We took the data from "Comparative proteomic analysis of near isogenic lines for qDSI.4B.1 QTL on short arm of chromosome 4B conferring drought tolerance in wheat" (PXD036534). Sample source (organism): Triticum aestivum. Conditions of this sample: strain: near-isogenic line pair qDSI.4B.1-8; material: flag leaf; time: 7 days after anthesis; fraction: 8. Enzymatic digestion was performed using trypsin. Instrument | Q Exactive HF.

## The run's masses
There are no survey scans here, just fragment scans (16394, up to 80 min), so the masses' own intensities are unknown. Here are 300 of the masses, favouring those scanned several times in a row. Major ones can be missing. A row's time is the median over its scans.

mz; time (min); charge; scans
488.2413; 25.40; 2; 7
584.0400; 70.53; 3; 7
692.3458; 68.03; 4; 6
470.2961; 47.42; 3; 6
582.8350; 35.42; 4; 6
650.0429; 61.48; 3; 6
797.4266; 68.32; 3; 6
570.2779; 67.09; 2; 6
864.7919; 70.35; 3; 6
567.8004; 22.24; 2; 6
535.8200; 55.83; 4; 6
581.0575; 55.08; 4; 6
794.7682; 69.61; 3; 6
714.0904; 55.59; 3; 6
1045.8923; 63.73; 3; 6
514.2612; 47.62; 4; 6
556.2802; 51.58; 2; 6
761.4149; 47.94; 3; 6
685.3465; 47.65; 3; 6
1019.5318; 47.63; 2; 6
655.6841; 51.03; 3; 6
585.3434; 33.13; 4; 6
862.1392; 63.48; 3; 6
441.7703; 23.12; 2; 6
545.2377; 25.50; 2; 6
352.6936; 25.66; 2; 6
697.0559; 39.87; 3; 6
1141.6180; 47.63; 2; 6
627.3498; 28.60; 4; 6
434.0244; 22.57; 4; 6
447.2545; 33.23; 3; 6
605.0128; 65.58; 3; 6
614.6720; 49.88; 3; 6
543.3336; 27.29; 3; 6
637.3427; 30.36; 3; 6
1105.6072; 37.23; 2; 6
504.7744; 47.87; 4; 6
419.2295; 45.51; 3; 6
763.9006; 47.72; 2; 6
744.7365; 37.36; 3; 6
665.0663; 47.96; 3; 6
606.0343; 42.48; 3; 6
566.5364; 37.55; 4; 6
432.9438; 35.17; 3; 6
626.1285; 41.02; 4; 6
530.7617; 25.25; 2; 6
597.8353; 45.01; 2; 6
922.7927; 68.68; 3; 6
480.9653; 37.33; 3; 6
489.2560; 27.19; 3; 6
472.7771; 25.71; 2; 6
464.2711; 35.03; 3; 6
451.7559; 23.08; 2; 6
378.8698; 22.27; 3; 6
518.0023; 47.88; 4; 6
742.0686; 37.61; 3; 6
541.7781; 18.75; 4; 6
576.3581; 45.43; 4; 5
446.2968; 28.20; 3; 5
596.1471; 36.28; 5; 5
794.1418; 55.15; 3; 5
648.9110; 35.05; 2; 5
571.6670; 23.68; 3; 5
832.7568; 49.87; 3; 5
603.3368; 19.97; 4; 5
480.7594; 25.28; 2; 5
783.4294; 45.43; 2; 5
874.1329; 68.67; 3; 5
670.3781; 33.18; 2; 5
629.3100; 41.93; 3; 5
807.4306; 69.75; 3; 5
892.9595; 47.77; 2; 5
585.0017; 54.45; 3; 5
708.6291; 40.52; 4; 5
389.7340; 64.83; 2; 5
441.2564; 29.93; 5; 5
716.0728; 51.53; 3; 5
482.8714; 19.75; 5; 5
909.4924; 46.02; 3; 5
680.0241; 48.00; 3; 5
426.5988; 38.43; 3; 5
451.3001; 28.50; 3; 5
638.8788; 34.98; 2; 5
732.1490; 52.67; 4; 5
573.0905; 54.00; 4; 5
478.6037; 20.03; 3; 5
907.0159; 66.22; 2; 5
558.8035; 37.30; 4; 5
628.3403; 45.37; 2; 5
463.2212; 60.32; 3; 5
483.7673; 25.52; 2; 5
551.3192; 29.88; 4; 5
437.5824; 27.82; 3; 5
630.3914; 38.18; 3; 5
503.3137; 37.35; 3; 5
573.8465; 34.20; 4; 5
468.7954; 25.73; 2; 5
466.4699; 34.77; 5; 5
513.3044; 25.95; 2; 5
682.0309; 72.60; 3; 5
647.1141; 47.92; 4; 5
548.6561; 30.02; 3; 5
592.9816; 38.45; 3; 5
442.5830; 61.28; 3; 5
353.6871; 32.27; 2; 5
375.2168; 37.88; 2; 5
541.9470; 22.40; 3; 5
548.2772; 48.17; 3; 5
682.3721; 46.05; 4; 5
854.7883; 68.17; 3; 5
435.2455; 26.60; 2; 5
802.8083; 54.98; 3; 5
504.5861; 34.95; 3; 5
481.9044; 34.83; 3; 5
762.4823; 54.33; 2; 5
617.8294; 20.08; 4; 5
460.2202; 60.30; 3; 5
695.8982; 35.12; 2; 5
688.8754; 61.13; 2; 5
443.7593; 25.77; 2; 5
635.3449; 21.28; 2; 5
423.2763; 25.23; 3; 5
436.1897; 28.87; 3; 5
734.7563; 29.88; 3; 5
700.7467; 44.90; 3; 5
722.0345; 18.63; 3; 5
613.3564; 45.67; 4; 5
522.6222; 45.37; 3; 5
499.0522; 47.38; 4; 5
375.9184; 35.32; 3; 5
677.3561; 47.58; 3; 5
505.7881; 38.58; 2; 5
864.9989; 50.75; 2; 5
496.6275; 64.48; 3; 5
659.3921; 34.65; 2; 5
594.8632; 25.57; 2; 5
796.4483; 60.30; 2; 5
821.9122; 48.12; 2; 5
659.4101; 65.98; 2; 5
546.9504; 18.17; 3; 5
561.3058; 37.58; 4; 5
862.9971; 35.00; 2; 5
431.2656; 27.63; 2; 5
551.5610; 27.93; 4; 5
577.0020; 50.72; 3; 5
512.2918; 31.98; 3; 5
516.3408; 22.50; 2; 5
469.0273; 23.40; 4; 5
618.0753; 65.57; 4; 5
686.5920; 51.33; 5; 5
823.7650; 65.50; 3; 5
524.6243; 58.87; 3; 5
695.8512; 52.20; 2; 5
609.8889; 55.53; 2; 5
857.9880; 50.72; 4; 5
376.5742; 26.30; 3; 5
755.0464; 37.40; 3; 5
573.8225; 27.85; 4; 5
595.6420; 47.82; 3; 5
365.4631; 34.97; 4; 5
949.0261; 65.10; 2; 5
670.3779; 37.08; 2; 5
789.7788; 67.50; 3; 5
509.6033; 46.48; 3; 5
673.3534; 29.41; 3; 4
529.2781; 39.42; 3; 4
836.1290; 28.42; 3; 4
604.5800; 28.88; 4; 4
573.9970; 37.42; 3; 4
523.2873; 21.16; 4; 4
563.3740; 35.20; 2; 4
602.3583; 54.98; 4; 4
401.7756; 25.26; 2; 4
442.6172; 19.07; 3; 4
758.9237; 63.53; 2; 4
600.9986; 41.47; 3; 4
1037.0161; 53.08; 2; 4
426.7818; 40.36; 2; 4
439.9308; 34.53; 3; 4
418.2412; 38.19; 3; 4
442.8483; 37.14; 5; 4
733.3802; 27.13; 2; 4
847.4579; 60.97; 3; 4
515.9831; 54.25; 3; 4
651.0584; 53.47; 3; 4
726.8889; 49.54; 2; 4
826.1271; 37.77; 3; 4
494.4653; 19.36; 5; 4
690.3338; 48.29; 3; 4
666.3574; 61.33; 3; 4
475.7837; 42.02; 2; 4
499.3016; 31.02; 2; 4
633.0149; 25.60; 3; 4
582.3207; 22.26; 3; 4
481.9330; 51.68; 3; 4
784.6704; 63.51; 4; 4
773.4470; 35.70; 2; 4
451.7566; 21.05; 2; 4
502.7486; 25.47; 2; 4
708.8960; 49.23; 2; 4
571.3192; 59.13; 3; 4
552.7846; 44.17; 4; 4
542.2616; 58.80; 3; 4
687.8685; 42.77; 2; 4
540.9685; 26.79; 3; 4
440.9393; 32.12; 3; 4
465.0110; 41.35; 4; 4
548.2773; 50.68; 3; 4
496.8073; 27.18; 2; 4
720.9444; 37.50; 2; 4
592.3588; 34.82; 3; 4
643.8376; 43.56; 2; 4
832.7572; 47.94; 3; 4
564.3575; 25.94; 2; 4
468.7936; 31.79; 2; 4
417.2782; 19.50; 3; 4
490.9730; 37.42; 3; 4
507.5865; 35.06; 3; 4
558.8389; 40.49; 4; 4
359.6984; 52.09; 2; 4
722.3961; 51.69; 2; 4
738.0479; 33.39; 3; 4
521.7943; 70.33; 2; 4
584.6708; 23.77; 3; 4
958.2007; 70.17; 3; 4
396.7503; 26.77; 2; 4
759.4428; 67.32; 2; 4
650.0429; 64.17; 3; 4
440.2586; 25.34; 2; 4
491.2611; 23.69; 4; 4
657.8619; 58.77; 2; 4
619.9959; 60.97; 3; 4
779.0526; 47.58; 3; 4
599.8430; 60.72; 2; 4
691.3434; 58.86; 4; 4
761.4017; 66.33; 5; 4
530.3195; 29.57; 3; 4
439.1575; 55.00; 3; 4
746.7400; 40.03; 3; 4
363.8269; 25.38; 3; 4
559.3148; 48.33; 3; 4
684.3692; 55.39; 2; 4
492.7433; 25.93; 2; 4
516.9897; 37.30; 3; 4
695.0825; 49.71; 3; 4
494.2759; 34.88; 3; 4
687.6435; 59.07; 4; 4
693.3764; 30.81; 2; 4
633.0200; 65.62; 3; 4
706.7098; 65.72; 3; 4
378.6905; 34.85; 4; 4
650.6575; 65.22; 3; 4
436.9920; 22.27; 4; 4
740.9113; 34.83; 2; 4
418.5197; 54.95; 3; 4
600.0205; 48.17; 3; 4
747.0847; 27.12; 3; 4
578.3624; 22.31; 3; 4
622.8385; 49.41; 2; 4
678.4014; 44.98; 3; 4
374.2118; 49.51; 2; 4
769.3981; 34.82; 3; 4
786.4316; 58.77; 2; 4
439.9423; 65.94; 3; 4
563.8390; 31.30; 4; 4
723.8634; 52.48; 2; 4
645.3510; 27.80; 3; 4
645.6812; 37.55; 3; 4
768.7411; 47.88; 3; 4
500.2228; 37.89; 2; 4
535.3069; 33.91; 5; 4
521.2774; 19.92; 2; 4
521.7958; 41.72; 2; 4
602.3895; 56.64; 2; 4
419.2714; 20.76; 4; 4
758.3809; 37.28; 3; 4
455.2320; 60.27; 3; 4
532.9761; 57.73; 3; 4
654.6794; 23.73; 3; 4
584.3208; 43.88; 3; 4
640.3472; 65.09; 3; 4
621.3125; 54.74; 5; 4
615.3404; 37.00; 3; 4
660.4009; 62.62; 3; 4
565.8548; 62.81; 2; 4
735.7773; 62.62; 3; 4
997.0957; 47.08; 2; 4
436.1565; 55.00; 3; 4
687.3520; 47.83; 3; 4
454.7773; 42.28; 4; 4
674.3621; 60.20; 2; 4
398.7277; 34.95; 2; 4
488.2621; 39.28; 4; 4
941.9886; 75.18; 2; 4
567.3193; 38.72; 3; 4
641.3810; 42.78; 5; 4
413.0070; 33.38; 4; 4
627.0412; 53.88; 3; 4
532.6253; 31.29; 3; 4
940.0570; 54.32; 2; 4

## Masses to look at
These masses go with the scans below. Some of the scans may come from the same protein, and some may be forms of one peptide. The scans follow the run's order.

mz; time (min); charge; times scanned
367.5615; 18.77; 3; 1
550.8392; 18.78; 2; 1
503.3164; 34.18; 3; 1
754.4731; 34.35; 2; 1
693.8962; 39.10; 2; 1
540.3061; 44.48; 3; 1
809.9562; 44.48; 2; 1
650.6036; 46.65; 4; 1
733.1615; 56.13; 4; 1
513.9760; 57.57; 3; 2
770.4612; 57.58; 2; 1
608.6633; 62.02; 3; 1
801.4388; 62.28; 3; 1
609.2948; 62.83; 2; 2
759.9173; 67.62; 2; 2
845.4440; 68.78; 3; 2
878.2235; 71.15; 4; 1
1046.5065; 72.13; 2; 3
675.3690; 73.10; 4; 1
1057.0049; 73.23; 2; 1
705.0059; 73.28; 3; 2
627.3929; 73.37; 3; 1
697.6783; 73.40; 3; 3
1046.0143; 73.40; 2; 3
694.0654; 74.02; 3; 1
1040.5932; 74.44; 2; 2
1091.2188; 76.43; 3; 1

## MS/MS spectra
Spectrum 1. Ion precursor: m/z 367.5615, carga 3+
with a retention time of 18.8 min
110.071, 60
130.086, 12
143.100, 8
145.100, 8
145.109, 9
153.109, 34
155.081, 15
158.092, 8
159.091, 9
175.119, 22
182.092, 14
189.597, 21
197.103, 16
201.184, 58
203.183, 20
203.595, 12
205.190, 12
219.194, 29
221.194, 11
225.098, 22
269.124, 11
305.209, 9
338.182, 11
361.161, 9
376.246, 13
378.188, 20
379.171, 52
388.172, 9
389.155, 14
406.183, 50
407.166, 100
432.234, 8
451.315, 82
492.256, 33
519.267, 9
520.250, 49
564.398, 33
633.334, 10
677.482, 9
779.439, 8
Proposed sequence: QASHLLK[iTRAQ8plex] (prob. 0.95)
Fragment assignments:
mz,ion
451.315,y1
564.398,y2
677.482,y3
182.092,b2-H2O
269.124,b3-H2O
406.183,b4-H2O
407.166,b4-NH3
203.595,b4-H2O 2+
519.267,b5-H2O
520.250,b5-NH3
633.334,b6-NH3
197.103,internal SH-CO
225.098,internal SH
338.182,internal SHL
110.071,imm H

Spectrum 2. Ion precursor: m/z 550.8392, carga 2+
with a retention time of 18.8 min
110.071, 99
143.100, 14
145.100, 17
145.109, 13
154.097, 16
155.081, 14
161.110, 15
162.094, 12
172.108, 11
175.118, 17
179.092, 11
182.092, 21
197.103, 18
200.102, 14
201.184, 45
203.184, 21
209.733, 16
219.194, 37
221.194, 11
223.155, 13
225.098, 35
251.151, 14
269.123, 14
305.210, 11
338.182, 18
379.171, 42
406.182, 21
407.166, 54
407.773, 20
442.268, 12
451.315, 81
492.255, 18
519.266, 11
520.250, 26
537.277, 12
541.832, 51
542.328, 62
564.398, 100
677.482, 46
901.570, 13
The same neutral mass as scan 1, at another charge and at about the same time. Recurring here: that scan's y1, y2 and y3.
Proposed sequence: QASHLLK[iTRAQ8plex] (prob. 0.99)
Fragment assignments:
mz,ion
451.315,y1
564.398,y2
677.482,y3
407.773,y4 2+
901.570,y5
200.102,b2
537.277,b5
182.092,b2-H2O
269.123,b3-H2O
406.182,b4-H2O
407.166,b4-NH3
519.266,b5-H2O
520.250,b5-NH3
172.108,a2
541.832,prec-H2O 2+
542.328,prec-NH3 2+
197.103,internal SH-CO
223.155,internal HL-CO
225.098,internal SH
251.151,internal HL
338.182,internal SHL
110.071,imm H
305.210,cleaved tag

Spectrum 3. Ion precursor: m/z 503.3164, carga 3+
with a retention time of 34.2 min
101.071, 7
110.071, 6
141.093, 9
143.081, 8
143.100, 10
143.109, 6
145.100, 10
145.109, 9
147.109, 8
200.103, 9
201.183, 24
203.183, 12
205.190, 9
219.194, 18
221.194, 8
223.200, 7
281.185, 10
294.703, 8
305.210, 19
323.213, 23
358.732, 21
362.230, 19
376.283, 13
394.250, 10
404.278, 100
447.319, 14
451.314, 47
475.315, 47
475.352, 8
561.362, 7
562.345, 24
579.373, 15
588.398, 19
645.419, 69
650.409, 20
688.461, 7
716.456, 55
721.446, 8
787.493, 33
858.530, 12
Proposed sequence: [iTRAQ8plex]-GLIGAAAAQK[iTRAQ8plex] (prob. 0.99)
Fragment assignments:
mz,ion
451.314,y1
579.373,y2
650.409,y3
721.446,y4
362.230,b1
475.315,b2
588.398,b3
645.419,b4
716.456,b5
787.493,b6
858.530,b7
561.362,y2-H2O
562.345,y2-NH3
447.319,a2
688.461,a5
143.081,internal AA
200.103,internal AQ
101.071,imm Q
305.210,cleaved tag

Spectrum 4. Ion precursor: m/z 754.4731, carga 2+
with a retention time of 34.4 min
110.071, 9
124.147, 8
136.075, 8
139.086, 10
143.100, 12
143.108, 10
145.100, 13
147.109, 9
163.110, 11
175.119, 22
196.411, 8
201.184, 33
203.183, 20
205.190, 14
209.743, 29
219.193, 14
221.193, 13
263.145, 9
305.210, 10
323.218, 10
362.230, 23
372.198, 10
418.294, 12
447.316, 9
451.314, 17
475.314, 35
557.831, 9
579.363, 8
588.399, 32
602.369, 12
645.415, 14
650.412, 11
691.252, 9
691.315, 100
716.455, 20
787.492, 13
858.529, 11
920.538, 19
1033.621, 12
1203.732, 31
Same neutral mass as scan 3, in a different charge state and at about the same time. The peaks in common include scan 3's b2, b3, b4, b5, b6, b7, y1 and y3.
Proposed sequence: [iTRAQ8plex]-GLIGAAAAQK[iTRAQ8plex] (prob. 0.99)
Fragment assignments:
mz,ion
451.314,y1
650.412,y3
920.538,y7
1033.621,y8
362.230,b1
475.314,b2
588.399,b3
645.415,b4
716.455,b5
787.492,b6
858.529,b7
447.316,a2
305.210,cleaved tag

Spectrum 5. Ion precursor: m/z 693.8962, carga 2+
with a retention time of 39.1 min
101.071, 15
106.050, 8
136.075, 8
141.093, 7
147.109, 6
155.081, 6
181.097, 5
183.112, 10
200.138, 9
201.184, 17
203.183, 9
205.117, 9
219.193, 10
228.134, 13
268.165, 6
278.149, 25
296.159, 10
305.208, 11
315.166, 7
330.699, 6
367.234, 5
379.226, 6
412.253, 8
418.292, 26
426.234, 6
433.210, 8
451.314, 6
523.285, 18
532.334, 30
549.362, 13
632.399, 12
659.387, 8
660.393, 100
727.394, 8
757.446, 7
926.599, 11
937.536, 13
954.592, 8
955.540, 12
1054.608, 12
Proposed sequence: [iTRAQ8plex]-LNQPPTVQVS (prob. 0.99)
Fragment assignments:
mz,ion
106.050,y1
205.117,y2
727.394,y7
418.292,b1
532.334,b2
660.393,b3
757.446,b4
955.540,b6
1054.608,b7
315.166,y3-H2O
937.536,b6-H2O
632.399,a3
200.138,internal VQ-CO
228.134,internal VQ
278.149,internal PPT-H2O
296.159,internal PPT
426.234,internal PTVQ
523.285,internal PPTVQ
101.071,imm Q
305.208,cleaved tag

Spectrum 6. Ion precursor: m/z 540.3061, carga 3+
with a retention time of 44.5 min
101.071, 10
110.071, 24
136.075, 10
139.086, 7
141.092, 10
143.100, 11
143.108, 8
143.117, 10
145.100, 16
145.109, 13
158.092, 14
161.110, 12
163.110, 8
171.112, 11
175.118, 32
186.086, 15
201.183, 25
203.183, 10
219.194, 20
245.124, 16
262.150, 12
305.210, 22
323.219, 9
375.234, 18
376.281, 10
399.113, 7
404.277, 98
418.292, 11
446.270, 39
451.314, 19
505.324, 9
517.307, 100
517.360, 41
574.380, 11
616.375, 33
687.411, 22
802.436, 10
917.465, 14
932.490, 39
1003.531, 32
Proposed sequence: [iTRAQ8plex]-VIGQDDAVAAISR (prob. 0.99)
Fragment assignments:
mz,ion
175.118,y1
262.150,y2
375.234,y3
446.270,y4
517.307,y5
616.375,y6
687.411,y7
802.436,y8
917.465,y9
404.277,b1
517.360,b2
574.380,b3
932.490,b6
1003.531,b7
158.092,y1-NH3
245.124,y2-NH3
376.281,a1
143.117,internal IG-CO
171.112,internal IG
186.086,internal GQ
101.071,imm Q
305.210,cleaved tag

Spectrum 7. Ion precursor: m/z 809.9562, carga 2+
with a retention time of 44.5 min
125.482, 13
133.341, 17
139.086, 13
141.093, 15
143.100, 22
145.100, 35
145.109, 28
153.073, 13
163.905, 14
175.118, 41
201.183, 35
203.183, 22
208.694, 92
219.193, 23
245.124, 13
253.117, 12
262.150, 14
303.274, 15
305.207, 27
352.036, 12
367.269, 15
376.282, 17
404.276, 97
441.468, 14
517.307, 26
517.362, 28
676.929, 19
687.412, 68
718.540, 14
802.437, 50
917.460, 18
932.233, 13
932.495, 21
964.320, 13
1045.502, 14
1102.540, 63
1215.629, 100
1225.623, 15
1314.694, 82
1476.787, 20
The same neutral mass as scan 6, at another charge and at about the same time. Shared peaks include that scan's b2, b6, y1, y2, y5, y7, y8 and y9.
Proposed sequence: [iTRAQ8plex]-VIGQDDAVAAISR (prob. 0.99)
Fragment assignments:
mz,ion
175.118,y1
262.150,y2
517.307,y5
687.412,y7
802.437,y8
917.460,y9
1102.540,y11
1215.629,y12
404.276,b1
517.362,b2
932.495,b6
245.124,y2-NH3
376.282,a1

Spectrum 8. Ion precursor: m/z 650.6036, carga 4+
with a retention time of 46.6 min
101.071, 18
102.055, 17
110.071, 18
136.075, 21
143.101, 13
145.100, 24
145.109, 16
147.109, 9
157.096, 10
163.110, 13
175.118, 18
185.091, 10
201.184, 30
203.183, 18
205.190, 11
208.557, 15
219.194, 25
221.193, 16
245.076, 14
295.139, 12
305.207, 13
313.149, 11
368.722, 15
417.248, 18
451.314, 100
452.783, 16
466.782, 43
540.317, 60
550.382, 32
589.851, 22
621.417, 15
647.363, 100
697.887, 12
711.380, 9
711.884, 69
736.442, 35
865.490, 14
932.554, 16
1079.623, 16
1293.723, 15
Proposed sequence: [iTRAQ8plex]-RFQPVFVDEPSQEDAVK[iTRAQ8plex] (prob. 0.99)
Fragment assignments:
mz,ion
451.314,y1
550.382,y2
621.417,y3
865.490,y5
736.442,b3
368.722,b3 2+
417.248,b4 2+
932.554,b5
466.782,b5 2+
1079.623,b6
540.317,b6 2+
589.851,b7 2+
1293.723,b8
647.363,b8 2+
711.884,b9 2+
157.096,internal PS-CO
185.091,internal PS
245.076,internal DE
295.139,internal PSQ-H2O
313.149,internal PSQ
101.071,imm Q
102.055,imm E

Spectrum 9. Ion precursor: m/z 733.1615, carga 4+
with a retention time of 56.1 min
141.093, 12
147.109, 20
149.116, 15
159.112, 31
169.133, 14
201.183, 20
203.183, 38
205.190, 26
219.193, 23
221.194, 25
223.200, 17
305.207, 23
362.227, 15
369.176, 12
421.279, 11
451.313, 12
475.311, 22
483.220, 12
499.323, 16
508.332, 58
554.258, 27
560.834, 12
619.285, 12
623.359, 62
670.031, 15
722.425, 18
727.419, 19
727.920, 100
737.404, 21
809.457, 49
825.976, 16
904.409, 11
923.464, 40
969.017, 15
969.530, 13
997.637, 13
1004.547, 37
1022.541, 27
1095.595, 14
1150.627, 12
Proposed sequence: [iTRAQ8plex]-GIFDADVK[iTRAQ8plex]PVGDNAISVDGK[iTRAQ8plex] (prob. 0.99)
Fragment assignments:
mz,ion
451.313,y1
508.332,y2
623.359,y3
722.425,y4
809.457,y5
362.227,b1
475.311,b2
737.404,b4
923.464,b6
1022.541,b7
727.920,b8 2+
825.976,b10 2+
969.017,b13 2+
1004.547,b14 2+
1095.595,b16-H2O 2+
305.207,cleaved tag

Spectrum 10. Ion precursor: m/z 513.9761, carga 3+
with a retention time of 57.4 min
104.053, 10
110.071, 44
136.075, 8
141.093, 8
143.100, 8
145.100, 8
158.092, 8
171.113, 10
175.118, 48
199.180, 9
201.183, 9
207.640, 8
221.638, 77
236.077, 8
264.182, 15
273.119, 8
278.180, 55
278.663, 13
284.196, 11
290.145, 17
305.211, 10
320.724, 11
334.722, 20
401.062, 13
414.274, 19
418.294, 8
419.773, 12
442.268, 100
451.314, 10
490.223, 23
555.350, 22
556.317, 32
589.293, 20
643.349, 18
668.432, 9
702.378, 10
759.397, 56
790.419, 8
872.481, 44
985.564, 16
Proposed sequence: [iTRAQ8plex]-HLLLGLVAEDR (prob. 0.99)
Fragment assignments:
mz,ion
175.118,y1
290.145,y2
490.223,y4
589.293,y5
702.378,y6
759.397,y7
872.481,y8
985.564,y9
442.268,b1
221.638,b1 2+
555.350,b2
278.180,b2 2+
668.432,b3
334.722,b3 2+
419.773,b5 2+
158.092,y1-NH3
273.119,y2-NH3
414.274,a1
171.113,internal LG
284.196,internal LLG
110.071,imm H
305.211,cleaved tag

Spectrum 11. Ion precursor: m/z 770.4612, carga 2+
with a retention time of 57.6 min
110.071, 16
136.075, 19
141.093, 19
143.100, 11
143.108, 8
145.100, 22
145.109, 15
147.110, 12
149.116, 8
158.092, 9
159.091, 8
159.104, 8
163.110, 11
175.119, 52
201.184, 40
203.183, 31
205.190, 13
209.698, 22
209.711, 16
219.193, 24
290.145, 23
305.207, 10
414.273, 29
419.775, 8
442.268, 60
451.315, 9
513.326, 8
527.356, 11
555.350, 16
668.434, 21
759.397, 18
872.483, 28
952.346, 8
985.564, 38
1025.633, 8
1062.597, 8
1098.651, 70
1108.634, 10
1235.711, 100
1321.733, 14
Same neutral mass as scan 10, in a different charge state and at about the same time. Shared peaks include scan 10's b2, b3, b5 2+, y1, y2, y7, y8 and y9.
Proposed sequence: [iTRAQ8plex]-HLLLGLVAEDR (prob. 0.99)
Fragment assignments:
mz,ion
175.119,y1
290.145,y2
759.397,y7
872.483,y8
985.564,y9
1098.651,y10
442.268,b1
555.350,b2
668.434,b3
419.775,b5 2+
158.092,y1-NH3
414.273,a1
527.356,a2
110.071,imm H

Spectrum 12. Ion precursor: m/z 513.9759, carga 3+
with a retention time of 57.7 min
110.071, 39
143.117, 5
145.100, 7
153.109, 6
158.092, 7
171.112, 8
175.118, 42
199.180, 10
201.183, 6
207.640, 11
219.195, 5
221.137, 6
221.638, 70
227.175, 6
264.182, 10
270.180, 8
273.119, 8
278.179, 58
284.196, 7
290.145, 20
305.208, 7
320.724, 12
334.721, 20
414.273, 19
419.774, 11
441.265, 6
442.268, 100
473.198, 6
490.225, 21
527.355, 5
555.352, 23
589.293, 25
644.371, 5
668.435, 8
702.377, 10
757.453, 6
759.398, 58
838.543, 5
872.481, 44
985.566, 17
Same precursor as scan 10 and at about the same time. Shared peaks include that scan's y1, y2, y4, y5, y6, y7, y8 and y9.
Proposed sequence: [iTRAQ8plex]-HLLLGLVAEDR (prob. 0.99)
Fragment assignments:
mz,ion
175.118,y1
290.145,y2
490.225,y4
589.293,y5
702.377,y6
759.398,y7
872.481,y8
985.566,y9
442.268,b1
221.638,b1 2+
555.352,b2
278.179,b2 2+
668.435,b3
334.721,b3 2+
838.543,b5
419.774,b5 2+
158.092,y1-NH3
273.119,y2-NH3
473.198,y4-NH3
414.273,a1
527.355,a2
143.117,internal LG-CO
171.112,internal LG
199.180,internal LL-CO
227.175,internal LL
270.180,internal GLV
284.196,internal LLG
110.071,imm H

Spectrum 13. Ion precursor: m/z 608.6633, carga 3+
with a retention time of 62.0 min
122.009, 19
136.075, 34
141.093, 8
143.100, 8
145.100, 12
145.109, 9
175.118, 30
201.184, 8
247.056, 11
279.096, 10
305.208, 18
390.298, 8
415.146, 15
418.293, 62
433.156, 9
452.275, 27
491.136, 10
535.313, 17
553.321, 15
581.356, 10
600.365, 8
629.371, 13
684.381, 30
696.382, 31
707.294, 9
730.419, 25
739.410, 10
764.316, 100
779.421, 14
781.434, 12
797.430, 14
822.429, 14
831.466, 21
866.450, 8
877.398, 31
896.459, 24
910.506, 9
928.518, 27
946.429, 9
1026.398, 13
Proposed sequence: [iTRAQ8plex]-FTLDDPTTNNLLR (prob. 0.99)
Fragment assignments:
mz,ion
175.118,y1
629.371,y5
730.419,y6
831.466,y7
928.518,y8
452.275,b1
553.321,b2
781.434,b4
896.459,b5
910.506,y8-H2O
535.313,b2-H2O

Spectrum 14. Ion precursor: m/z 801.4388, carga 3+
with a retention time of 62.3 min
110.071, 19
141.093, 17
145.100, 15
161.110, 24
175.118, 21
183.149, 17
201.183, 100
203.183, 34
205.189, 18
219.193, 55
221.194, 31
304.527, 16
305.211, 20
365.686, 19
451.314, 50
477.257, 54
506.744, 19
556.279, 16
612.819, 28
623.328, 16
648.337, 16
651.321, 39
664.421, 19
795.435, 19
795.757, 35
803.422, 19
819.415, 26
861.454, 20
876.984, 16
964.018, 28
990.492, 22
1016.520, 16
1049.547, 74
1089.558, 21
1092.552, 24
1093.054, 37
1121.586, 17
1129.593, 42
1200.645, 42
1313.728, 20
Proposed sequence: [iTRAQ8plex]-GDSSPLEVIAINDTGGVK[iTRAQ8plex], carrying a sodium ion in place of a proton (+21.982 Da) at an undetermined site (prob. 0.90)
Fragment assignments:
mz,ion
451.314,y1
664.421,y4
1016.520,y7
1129.593,y8
1200.645,y9
1313.728,y10
477.257,b2
651.321,b4
861.454,b6
990.492,b7
1089.558,b8
623.328,a4
795.435,prec-H2O 3+
795.757,prec-NH3 3+
305.211,cleaved tag

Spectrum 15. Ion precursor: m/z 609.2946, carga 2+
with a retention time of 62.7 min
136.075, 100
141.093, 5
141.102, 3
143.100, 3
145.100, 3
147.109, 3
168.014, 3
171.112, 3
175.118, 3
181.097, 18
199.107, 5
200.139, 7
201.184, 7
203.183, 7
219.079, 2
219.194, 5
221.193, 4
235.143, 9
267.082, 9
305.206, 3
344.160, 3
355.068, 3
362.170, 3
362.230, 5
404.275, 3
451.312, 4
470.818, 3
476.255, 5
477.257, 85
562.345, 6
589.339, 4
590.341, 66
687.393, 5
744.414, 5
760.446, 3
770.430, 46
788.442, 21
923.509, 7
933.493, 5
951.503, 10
Proposed sequence: [iTRAQ8plex]-GDIPTYVC[Methylthio] (prob. 0.99)
Fragment assignments:
mz,ion
168.014,y1
267.082,y2
362.230,b1
477.257,b2
590.341,b3
687.393,b4
788.442,b5
951.503,b6
770.430,b5-H2O
933.493,b6-H2O
562.345,a3
760.446,a5
923.509,a6
171.112,internal PT-CO
181.097,internal PT-H2O
199.107,internal PT
344.160,internal PTY-H2O
362.170,internal PTY
136.075,imm Y

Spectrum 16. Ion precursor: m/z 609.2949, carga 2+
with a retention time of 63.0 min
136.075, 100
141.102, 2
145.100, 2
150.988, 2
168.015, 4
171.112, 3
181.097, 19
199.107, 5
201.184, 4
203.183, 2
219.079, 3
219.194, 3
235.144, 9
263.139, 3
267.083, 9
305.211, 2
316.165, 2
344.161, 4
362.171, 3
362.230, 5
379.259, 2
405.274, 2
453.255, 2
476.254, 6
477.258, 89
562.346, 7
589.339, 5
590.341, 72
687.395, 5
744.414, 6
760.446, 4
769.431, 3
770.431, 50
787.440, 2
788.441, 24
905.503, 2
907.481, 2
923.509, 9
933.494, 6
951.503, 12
The same precursor as scan 15 and at about the same time. The peaks in common include scan 15's b1, b2, b3, b4, b5, b6, y1 and y2.
Proposed sequence: [iTRAQ8plex]-GDIPTYVC[Methylthio] (prob. 0.99)
Fragment assignments:
mz,ion
168.015,y1
267.083,y2
362.230,b1
477.258,b2
590.341,b3
687.395,b4
788.441,b5
951.503,b6
770.431,b5-H2O
933.494,b6-H2O
562.346,a3
760.446,a5
923.509,a6
171.112,internal PT-CO
181.097,internal PT-H2O
199.107,internal PT
235.144,internal YV-CO
263.139,internal YV
344.161,internal PTY-H2O
362.171,internal PTY
136.075,imm Y
305.211,cleaved tag

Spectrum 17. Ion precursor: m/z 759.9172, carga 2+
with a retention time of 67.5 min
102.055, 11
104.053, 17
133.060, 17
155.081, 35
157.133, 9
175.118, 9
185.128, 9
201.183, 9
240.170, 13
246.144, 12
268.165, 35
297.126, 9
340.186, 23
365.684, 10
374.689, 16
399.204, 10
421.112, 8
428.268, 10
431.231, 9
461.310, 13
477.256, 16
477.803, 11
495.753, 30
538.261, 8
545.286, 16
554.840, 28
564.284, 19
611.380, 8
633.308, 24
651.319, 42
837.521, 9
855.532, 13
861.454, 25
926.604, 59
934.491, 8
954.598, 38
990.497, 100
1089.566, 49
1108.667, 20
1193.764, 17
Against scan 14, this peptide measures about 883.47 Da lighter. The peaks in common include scan 14's b2, b4, b6, b7 and b8.
Proposed sequence: [iTRAQ8plex]-GDSSPLEVIAIN (prob. 0.99)
Fragment assignments:
mz,ion
133.060,y1
246.144,y2
477.256,b2
564.284,b3
651.319,b4
861.454,b6
990.497,b7
1089.566,b8
633.308,b4-H2O
340.186,internal PLE
102.055,imm E

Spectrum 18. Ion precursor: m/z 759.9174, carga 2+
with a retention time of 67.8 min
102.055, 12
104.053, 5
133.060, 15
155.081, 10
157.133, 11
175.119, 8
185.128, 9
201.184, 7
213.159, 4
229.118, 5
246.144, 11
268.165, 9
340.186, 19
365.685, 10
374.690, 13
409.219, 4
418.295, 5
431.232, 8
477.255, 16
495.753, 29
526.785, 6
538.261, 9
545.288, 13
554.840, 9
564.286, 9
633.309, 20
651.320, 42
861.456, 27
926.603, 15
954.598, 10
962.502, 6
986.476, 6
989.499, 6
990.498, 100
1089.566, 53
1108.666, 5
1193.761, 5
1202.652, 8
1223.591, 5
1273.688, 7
The same precursor as scan 17 and at about the same time. Recurring here: scan 17's b2, b3, b4, b6, b7, b8, y1 and y2.
Proposed sequence: [iTRAQ8plex]-GDSSPLEVIAIN (prob. 0.99)
Fragment assignments:
mz,ion
133.060,y1
246.144,y2
477.255,b2
564.286,b3
651.320,b4
861.456,b6
990.498,b7
1089.566,b8
1202.652,b9
1273.688,b10
229.118,y2-NH3
633.309,b4-H2O
962.502,a7
157.133,internal IA-CO
185.128,internal IA
213.159,internal VI
340.186,internal PLE
102.055,imm E

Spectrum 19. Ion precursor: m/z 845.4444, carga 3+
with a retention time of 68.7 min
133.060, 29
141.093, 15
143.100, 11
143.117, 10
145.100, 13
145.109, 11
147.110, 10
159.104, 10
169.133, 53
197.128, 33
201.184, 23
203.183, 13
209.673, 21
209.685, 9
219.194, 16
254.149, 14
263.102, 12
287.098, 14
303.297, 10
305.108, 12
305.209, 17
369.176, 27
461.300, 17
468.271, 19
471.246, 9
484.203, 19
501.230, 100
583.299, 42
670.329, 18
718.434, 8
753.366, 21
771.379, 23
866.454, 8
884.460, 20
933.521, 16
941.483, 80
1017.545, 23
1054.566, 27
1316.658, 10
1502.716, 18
Proposed sequence: [iTRAQ8plex]-YDSTLGIFDADVK[iTRAQ8plex]PVGDN (prob. 0.99)
Fragment assignments:
mz,ion
133.060,y1
305.108,y3
501.230,y5
933.521,y6
468.271,b1
583.299,b2
670.329,b3
771.379,b4
884.460,b5
941.483,b6
1054.566,b7
1316.658,b9
1502.716,b11
1017.545,b13 2+
287.098,y3-H2O
484.203,y5-NH3
753.366,b4-H2O
866.454,b5-H2O
169.133,internal PV-CO
197.128,internal PV
254.149,internal PVG
263.102,internal FD
369.176,internal PVGD
718.434,internal ADVK[iTRAQ8plex]
305.209,cleaved tag

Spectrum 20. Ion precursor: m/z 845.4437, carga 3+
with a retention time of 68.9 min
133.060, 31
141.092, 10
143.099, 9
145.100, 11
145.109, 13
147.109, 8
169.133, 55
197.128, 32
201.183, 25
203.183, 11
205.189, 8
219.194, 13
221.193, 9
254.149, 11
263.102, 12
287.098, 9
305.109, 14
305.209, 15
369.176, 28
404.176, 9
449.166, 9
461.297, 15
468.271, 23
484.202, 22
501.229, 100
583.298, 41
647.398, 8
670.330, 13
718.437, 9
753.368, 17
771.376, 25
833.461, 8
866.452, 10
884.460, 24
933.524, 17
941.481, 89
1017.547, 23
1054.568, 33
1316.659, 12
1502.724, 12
Same precursor as scan 19 and at about the same time. Shared peaks include scan 19's b7, b9, b11, b13 2+, y1, y3, y5 and y6.
Proposed sequence: [iTRAQ8plex]-YDSTLGIFDADVK[iTRAQ8plex]PVGDN (prob. 0.99)
Fragment assignments:
mz,ion
133.060,y1
305.109,y3
404.176,y4
501.229,y5
933.524,y6
468.271,b1
583.298,b2
670.330,b3
771.376,b4
884.460,b5
941.481,b6
1054.568,b7
1316.659,b9
1502.724,b11
1017.547,b13 2+
287.098,y3-H2O
484.202,y5-NH3
753.368,b4-H2O
866.452,b5-H2O
169.133,internal PV-CO
197.128,internal PV
254.149,internal PVG
263.102,internal FD
369.176,internal PVGD
449.166,internal FDAD
647.398,internal DVK[iTRAQ8plex]
718.437,internal ADVK[iTRAQ8plex]
305.209,cleaved tag

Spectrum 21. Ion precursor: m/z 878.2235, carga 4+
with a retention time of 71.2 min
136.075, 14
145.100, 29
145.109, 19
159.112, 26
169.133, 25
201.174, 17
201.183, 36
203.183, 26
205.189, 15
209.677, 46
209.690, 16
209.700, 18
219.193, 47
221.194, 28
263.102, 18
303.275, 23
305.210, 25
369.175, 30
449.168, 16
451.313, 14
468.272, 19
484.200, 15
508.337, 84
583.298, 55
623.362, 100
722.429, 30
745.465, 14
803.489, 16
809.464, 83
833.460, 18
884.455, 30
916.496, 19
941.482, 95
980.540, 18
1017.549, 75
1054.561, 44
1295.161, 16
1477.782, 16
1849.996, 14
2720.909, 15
Relative to scan 9, the neutral mass is about 580.25 Da heavier. Recurring here: that scan's y1, y2, y3, y4 and y5.
Proposed sequence: [iTRAQ8plex]-YDSTLGIFDADVK[iTRAQ8plex]PVGDN[Deamidated]AISVDGK[iTRAQ8plex] (prob. 0.80); or [iTRAQ8plex]-YDSTLGIFDADVK[iTRAQ8plex]PVGDNAISVDGK[iTRAQ8plex] via the M+1 peak (prob. 0.05)
Fragment assignments (best match):
mz,ion
451.313,y1
508.337,y2
623.362,y3
722.429,y4
809.464,y5
468.272,b1
583.298,b2
884.455,b5
941.482,b6
1054.561,b7
1017.549,b13 2+
263.102,internal FD
369.175,internal PVGD
484.200,internal PVGDN[Deamidated]
136.075,imm Y
305.210,cleaved tag

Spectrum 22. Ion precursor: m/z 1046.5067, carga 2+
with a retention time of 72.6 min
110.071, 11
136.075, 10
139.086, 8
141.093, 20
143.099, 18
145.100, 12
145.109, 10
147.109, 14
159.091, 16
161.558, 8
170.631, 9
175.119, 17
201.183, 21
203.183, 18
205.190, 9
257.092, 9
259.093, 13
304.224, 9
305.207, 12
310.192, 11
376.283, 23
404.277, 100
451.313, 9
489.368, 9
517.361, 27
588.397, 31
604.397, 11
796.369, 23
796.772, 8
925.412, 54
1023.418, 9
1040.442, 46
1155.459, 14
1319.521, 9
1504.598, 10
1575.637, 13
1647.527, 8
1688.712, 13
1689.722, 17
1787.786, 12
Proposed sequence: [iTRAQ8plex]-VIAWYDN[Deamidated]EWGYSQR (prob. 0.98)
Fragment assignments:
mz,ion
175.119,y1
796.369,y6
925.412,y7
1040.442,y8
1155.459,y9
1504.598,y11
1575.637,y12
1688.712,y13
404.277,b1
517.361,b2
588.397,b3
1023.418,y8-NH3
376.283,a1
489.368,a2
136.075,imm Y
159.091,imm W
305.207,cleaved tag
1689.722,y13 iso1

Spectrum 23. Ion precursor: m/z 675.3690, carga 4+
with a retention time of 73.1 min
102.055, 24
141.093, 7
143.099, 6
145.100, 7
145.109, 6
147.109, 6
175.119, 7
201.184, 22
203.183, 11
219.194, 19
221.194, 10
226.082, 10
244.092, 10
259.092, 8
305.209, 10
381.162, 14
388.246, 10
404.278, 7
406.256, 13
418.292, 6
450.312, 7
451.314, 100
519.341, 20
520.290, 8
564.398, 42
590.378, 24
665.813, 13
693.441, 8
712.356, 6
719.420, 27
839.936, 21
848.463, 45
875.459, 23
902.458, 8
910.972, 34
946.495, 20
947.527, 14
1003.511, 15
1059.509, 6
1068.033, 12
Proposed sequence: [iTRAQ8plex]-TLAEEVNQAFRDAAANELK[iTRAQ8plex] (prob. 0.99)
Fragment assignments:
mz,ion
451.314,y1
564.398,y2
693.441,y3
406.256,b1
519.341,b2
590.378,b3
719.420,b4
848.463,b5
947.527,b6
839.936,b12 2+
875.459,b13 2+
910.972,b14 2+
946.495,b15 2+
1003.511,b16 2+
1068.033,b17 2+
902.458,b14-NH3 2+
1059.509,b17-NH3 2+
226.082,internal NE-H2O
244.092,internal NE
259.092,internal EE
102.055,imm E
305.209,cleaved tag

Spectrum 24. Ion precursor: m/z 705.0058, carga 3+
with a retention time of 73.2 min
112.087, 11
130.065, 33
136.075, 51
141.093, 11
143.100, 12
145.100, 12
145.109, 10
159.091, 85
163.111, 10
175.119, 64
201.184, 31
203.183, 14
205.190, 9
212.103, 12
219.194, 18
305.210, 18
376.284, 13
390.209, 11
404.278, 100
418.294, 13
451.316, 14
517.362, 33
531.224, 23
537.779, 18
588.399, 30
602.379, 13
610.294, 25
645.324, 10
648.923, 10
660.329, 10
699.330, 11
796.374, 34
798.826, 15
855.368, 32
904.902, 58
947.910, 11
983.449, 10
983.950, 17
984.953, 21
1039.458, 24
Compared with scan 22, the neutral mass is about 21.00 Da heavier. Recurring here: scan 22's b1, b2, b3, y1 and y6.
Proposed sequence: [iTRAQ8plex]-VIAWYDNEWGYSQR with a sodium ion in place of a proton (+21.982 Da) (unlocalised) (prob. 0.90)
Fragment assignments:
mz,ion
175.119,y1
390.209,y3
610.294,y5
796.374,y6
1039.458,y8
798.826,y12 2+
855.368,y13 2+
404.278,b1
517.362,b2
588.399,b3
376.284,a1
699.330,prec-NH3 3+
112.087,imm R-NH3
136.075,imm Y
159.091,imm W
305.210,cleaved tag

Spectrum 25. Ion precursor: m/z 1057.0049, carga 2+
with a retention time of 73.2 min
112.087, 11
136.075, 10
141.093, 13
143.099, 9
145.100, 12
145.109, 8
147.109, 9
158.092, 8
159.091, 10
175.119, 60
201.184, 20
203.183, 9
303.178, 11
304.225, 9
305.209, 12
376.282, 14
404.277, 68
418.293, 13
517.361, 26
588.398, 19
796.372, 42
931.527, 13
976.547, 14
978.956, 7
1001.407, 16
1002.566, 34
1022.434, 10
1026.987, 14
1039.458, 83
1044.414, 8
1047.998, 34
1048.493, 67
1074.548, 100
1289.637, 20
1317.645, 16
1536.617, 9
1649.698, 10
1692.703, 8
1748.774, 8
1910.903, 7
The same neutral mass as scan 24, in a different charge state and at about the same time. The peaks in common include scan 24's b1, b2, b3, y1, y6 and y8.
Proposed sequence: [iTRAQ8plex]-VIAWYDNEWGYSQR plus a sodium ion in place of a proton (+21.982 Da), site not determined (prob. 0.90)
Fragment assignments:
mz,ion
175.119,y1
303.178,y2
796.372,y6
1039.458,y8
404.277,b1
517.361,b2
588.398,b3
1074.548,b6
1317.645,b8
158.092,y1-NH3
1022.434,y8-NH3
1692.703,y13-NH3
376.282,a1
1289.637,a8
1047.998,prec-H2O 2+
1048.493,prec-NH3 2+
112.087,imm R-NH3
136.075,imm Y
159.091,imm W

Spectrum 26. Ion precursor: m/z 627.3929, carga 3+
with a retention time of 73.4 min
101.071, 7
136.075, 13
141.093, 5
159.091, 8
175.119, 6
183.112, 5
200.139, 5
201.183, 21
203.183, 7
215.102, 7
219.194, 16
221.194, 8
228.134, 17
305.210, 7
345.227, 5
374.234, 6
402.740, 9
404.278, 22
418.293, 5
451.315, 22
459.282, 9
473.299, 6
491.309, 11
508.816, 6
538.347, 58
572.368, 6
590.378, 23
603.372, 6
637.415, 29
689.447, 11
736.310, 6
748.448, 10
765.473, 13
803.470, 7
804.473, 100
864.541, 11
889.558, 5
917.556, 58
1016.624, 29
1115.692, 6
Proposed sequence: [iTRAQ8plex]-VSVVDLVVQVSK[iTRAQ8plex] (prob. 0.99)
Fragment assignments:
mz,ion
451.315,y1
538.347,y2
637.415,y3
765.473,y4
864.541,y5
404.278,b1
491.309,b2
590.378,b3
689.447,b4
804.473,b5
917.556,b6
1016.624,b7
1115.692,b8
748.448,y4-NH3
374.234,y4-H2O 2+
473.299,b2-H2O
572.368,b3-H2O
889.558,a6
200.139,internal VQ-CO
215.102,internal VD
228.134,internal VQ
101.071,imm Q
305.210,cleaved tag

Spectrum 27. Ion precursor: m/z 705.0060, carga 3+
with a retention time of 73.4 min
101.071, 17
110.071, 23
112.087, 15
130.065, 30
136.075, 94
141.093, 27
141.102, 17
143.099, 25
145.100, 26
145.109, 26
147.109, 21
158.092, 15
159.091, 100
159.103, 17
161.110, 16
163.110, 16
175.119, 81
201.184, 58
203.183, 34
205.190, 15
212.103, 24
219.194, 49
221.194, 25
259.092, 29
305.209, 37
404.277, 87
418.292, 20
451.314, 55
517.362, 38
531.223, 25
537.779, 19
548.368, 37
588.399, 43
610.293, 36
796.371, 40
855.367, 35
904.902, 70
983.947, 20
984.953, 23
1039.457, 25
Same precursor as scan 24 and at about the same time. Shared peaks include scan 24's b1, b2, b3, y1, y5, y6, y8 and y13 2+.
Proposed sequence: [iTRAQ8plex]-VIAWYDNEWGYSQR with a sodium ion in place of a proton (+21.982 Da) (unlocalised) (prob. 0.90)
Fragment assignments:
mz,ion
175.119,y1
610.293,y5
796.371,y6
1039.457,y8
855.367,y13 2+
404.277,b1
517.362,b2
588.399,b3
158.092,y1-NH3
101.071,imm Q
112.087,imm R-NH3
136.075,imm Y
159.091,imm W
305.209,cleaved tag

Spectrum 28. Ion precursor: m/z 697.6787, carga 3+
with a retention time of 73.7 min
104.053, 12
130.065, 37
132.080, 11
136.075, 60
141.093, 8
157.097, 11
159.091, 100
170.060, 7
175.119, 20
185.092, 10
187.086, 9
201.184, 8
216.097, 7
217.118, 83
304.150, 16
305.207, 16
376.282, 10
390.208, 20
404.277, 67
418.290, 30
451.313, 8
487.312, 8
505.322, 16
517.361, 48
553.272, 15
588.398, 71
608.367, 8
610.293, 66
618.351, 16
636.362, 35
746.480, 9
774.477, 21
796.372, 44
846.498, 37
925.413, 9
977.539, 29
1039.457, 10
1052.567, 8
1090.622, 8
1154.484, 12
Against scan 22, the neutral mass is about 0.98 Da lighter. The peaks in common include that scan's b1, b2, b3, y1, y6 and y7. Shifted by that mass: that scan's y8 to 1039.457, y9 to 1154.484.
Proposed sequence: [iTRAQ8plex]-VIAWYDNEWGYSQR (prob. 0.99)
Fragment assignments:
mz,ion
175.119,y1
390.208,y3
553.272,y4
610.293,y5
796.372,y6
925.413,y7
1039.457,y8
1154.484,y9
404.277,b1
517.361,b2
588.398,b3
774.477,b4
1052.567,b6
376.282,a1
746.480,a4
216.097,internal SQ
136.075,imm Y
159.091,imm W

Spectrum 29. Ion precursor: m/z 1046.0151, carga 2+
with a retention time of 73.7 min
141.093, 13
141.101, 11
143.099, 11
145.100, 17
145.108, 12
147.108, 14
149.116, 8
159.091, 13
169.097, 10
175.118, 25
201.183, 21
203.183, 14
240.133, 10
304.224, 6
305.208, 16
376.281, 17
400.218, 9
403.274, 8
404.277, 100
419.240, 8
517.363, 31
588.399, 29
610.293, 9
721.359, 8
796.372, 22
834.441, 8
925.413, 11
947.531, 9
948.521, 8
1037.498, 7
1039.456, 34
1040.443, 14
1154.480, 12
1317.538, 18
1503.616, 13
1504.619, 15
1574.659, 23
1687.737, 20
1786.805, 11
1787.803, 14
The same neutral mass as scan 28, in a different charge state and at about the same time. Shared peaks include that scan's b2, b3, y1, y5, y6, y7, y8 and y9.
Proposed sequence: [iTRAQ8plex]-VIAWYDNEWGYSQR (prob. 0.99)
Fragment assignments:
mz,ion
175.118,y1
610.293,y5
796.372,y6
925.413,y7
1039.456,y8
1154.480,y9
1317.538,y10
1503.616,y11
1574.659,y12
1687.737,y13
404.277,b1
517.363,b2
588.399,b3
376.281,a1
1037.498,prec-NH3 2+
159.091,imm W
1504.619,y11 iso1

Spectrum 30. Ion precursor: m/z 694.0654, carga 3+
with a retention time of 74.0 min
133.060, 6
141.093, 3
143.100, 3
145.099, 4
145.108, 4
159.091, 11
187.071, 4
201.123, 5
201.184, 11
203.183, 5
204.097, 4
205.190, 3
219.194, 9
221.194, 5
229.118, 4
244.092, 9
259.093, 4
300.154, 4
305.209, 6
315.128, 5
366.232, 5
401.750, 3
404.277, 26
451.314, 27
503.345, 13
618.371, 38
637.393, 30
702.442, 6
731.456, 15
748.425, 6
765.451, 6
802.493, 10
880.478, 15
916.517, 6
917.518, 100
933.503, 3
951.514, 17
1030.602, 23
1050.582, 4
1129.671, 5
Proposed sequence: [iTRAQ8plex]-VVDLADIVADQWK[iTRAQ8plex] (prob. 0.99)
Fragment assignments:
mz,ion
451.314,y1
637.393,y2
765.451,y3
880.478,y4
951.514,y5
1050.582,y6
404.277,b1
503.345,b2
618.371,b3
731.456,b4
802.493,b5
917.518,b6
1030.602,b7
1129.671,b8
748.425,y3-NH3
933.503,y5-H2O
187.071,internal AD
201.123,internal DL-CO
229.118,internal DL
244.092,internal DQ
300.154,internal DLA
315.128,internal ADQ
159.091,imm W
305.209,cleaved tag

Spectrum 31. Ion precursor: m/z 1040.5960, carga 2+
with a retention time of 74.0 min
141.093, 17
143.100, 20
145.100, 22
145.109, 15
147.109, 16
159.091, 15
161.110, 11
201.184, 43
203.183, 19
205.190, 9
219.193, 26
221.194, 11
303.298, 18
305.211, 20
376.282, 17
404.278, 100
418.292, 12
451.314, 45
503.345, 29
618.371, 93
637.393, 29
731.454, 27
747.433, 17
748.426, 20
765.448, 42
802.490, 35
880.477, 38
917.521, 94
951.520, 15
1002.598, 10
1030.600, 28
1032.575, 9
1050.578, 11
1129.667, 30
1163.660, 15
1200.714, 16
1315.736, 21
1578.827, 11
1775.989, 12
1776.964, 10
Same neutral mass as scan 30, in a different charge state and at about the same time. Shared peaks include that scan's b7, b8, y1, y2, y3, y4, y5 and y6.
Proposed sequence: [iTRAQ8plex]-VVDLADIVADQWK[iTRAQ8plex] (prob. 0.99)
Fragment assignments:
mz,ion
451.314,y1
637.393,y2
765.448,y3
880.477,y4
951.520,y5
1050.578,y6
1163.660,y7
404.278,b1
503.345,b2
618.371,b3
731.454,b4
802.490,b5
917.521,b6
1030.600,b7
1129.667,b8
1200.714,b9
1315.736,b10
748.426,y3-NH3
1032.575,y6-H2O
376.282,a1
1002.598,a7
159.091,imm W
305.211,cleaved tag

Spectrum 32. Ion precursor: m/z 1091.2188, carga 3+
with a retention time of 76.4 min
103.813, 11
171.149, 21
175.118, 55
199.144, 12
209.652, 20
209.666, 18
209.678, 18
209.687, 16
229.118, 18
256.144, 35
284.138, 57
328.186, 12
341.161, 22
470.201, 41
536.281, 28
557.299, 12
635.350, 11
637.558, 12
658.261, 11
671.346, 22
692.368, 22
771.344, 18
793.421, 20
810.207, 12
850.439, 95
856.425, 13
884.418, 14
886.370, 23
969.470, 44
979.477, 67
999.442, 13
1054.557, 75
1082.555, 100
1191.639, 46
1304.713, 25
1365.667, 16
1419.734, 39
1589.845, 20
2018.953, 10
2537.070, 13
Proposed sequence: VVSDRNPSNLPWGEMGIDLVIEGTGVFVDR (prob. 0.99)
Fragment assignments:
mz,ion
175.118,y1
536.281,y4
635.350,y5
692.368,y6
793.421,y7
850.439,y8
979.477,y9
1191.639,y11
1304.713,y12
1419.734,y13
1589.845,y15
199.144,b2
557.299,b5
671.346,b6
969.470,b9
1082.555,b10
1365.667,b12
171.149,a2
1054.557,a10
229.118,internal ID
256.144,internal PW-CO
284.138,internal PW
328.186,internal DLV
341.161,internal PWG
470.201,internal PWGE
658.261,internal PWGEMG

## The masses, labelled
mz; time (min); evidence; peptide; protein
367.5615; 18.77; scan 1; QASHLLK[iTRAQ8plex]; Glyceraldehyde-3-phosphate dehydrogenase (A0A9R1J303)
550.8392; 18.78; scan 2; QASHLLK[iTRAQ8plex]; Glyceraldehyde-3-phosphate dehydrogenase (A0A9R1J303)
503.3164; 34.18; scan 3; [iTRAQ8plex]-GLIGAAAAQK[iTRAQ8plex]; Clp R domain-containing protein (A0A3B6MVC4)
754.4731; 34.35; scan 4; [iTRAQ8plex]-GLIGAAAAQK[iTRAQ8plex]; Clp R domain-containing protein (A0A3B6MVC4)
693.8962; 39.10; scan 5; [iTRAQ8plex]-LNQPPTVQVS; Clp R domain-containing protein (A0A3B6MVC4)
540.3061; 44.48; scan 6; [iTRAQ8plex]-VIGQDDAVAAISR; Clp R domain-containing protein (A0A3B6MVC4)
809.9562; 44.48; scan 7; [iTRAQ8plex]-VIGQDDAVAAISR; Clp R domain-containing protein (A0A3B6MVC4)
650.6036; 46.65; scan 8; [iTRAQ8plex]-RFQPVFVDEPSQEDAVK[iTRAQ8plex]; Clp R domain-containing protein (A0A3B6MVC4)
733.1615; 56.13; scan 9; [iTRAQ8plex]-GIFDADVK[iTRAQ8plex]PVGDNAISVDGK[iTRAQ8plex]; Glyceraldehyde-3-phosphate dehydrogenase (A0A9R1J303)
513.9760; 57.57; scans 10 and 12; [iTRAQ8plex]-HLLLGLVAEDR; Clp R domain-containing protein (A0A3B6MVC4)
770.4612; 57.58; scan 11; [iTRAQ8plex]-HLLLGLVAEDR; Clp R domain-containing protein (A0A3B6MVC4)
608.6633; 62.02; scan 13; [iTRAQ8plex]-FTLDDPTTNNLLR; Clp R domain-containing protein (A0A3B6MVC4)
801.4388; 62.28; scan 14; [iTRAQ8plex]-GDSSPLEVIAINDTGGVK[iTRAQ8plex] and a sodium ion in place of a proton (+21.982 Da), position not fixed by the fragments; Glyceraldehyde-3-phosphate dehydrogenase (A0A9R1J303)
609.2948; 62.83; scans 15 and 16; [iTRAQ8plex]-GDIPTYVC[Methylthio]; Glyceraldehyde-3-phosphate dehydrogenase (A0A9R1J303)
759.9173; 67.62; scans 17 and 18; [iTRAQ8plex]-GDSSPLEVIAIN; Glyceraldehyde-3-phosphate dehydrogenase (A0A9R1J303)
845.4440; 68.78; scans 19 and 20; [iTRAQ8plex]-YDSTLGIFDADVK[iTRAQ8plex]PVGDN; Glyceraldehyde-3-phosphate dehydrogenase (A0A9R1J303)
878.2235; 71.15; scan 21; [iTRAQ8plex]-YDSTLGIFDADVK[iTRAQ8plex]PVGDN[Deamidated]AISVDGK[iTRAQ8plex] (uncertain); Glyceraldehyde-3-phosphate dehydrogenase (A0A9R1J303)
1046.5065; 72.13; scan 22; [iTRAQ8plex]-VIAWYDN[Deamidated]EWGYSQR; Glyceraldehyde-3-phosphate dehydrogenase (A0A9R1J303)
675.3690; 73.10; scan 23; [iTRAQ8plex]-TLAEEVNQAFRDAAANELK[iTRAQ8plex]; Glyceraldehyde-3-phosphate dehydrogenase (A0A9R1J303)
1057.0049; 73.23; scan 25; [iTRAQ8plex]-VIAWYDNEWGYSQR with a sodium ion in place of a proton (+21.982 Da) (unlocalised); Glyceraldehyde-3-phosphate dehydrogenase (A0A9R1J303)
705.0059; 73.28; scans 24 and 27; [iTRAQ8plex]-VIAWYDNEWGYSQR + a sodium ion in place of a proton (+21.982 Da) (site open); Glyceraldehyde-3-phosphate dehydrogenase (A0A9R1J303)
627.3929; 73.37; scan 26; [iTRAQ8plex]-VSVVDLVVQVSK[iTRAQ8plex]; Glyceraldehyde-3-phosphate dehydrogenase (A0A9R1J303)
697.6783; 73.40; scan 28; [iTRAQ8plex]-VIAWYDNEWGYSQR; Glyceraldehyde-3-phosphate dehydrogenase (A0A9R1J303)
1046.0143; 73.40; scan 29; [iTRAQ8plex]-VIAWYDNEWGYSQR; Glyceraldehyde-3-phosphate dehydrogenase (A0A9R1J303)
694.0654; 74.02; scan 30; [iTRAQ8plex]-VVDLADIVADQWK[iTRAQ8plex]; Glyceraldehyde-3-phosphate dehydrogenase (A0A9R1J303)
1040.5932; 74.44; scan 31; [iTRAQ8plex]-VVDLADIVADQWK[iTRAQ8plex]; Glyceraldehyde-3-phosphate dehydrogenase (A0A9R1J303)
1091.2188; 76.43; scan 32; VVSDRNPSNLPWGEMGIDLVIEGTGVFVDR; Glyceraldehyde-3-phosphate dehydrogenase (A0A9R1J303)

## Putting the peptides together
- Scans 1, 2, 9, 14, 15, 16, 17, 18, 19, 20, 21, 22, 23, 24, 25, 26, 27, 28, 29, 30, 31 and 32: 12 peptides of Glyceraldehyde-3-phosphate dehydrogenase (CFC21_017810, A0A9R1J303). These scans cover residues 88-137, 141-170, 192-199, 305-316, 318-336 and 375-401 of its 401 residues.
- Scans 3, 4, 5, 6, 7, 8, 10, 11, 12 and 13: 6 peptides of Clp R domain-containing protein (LOC123122316, A0A3B6MVC4). These scans cover residues 99-109, 130-139, 182-194, 432-448, 616-628 and 915-924 of its 930 residues.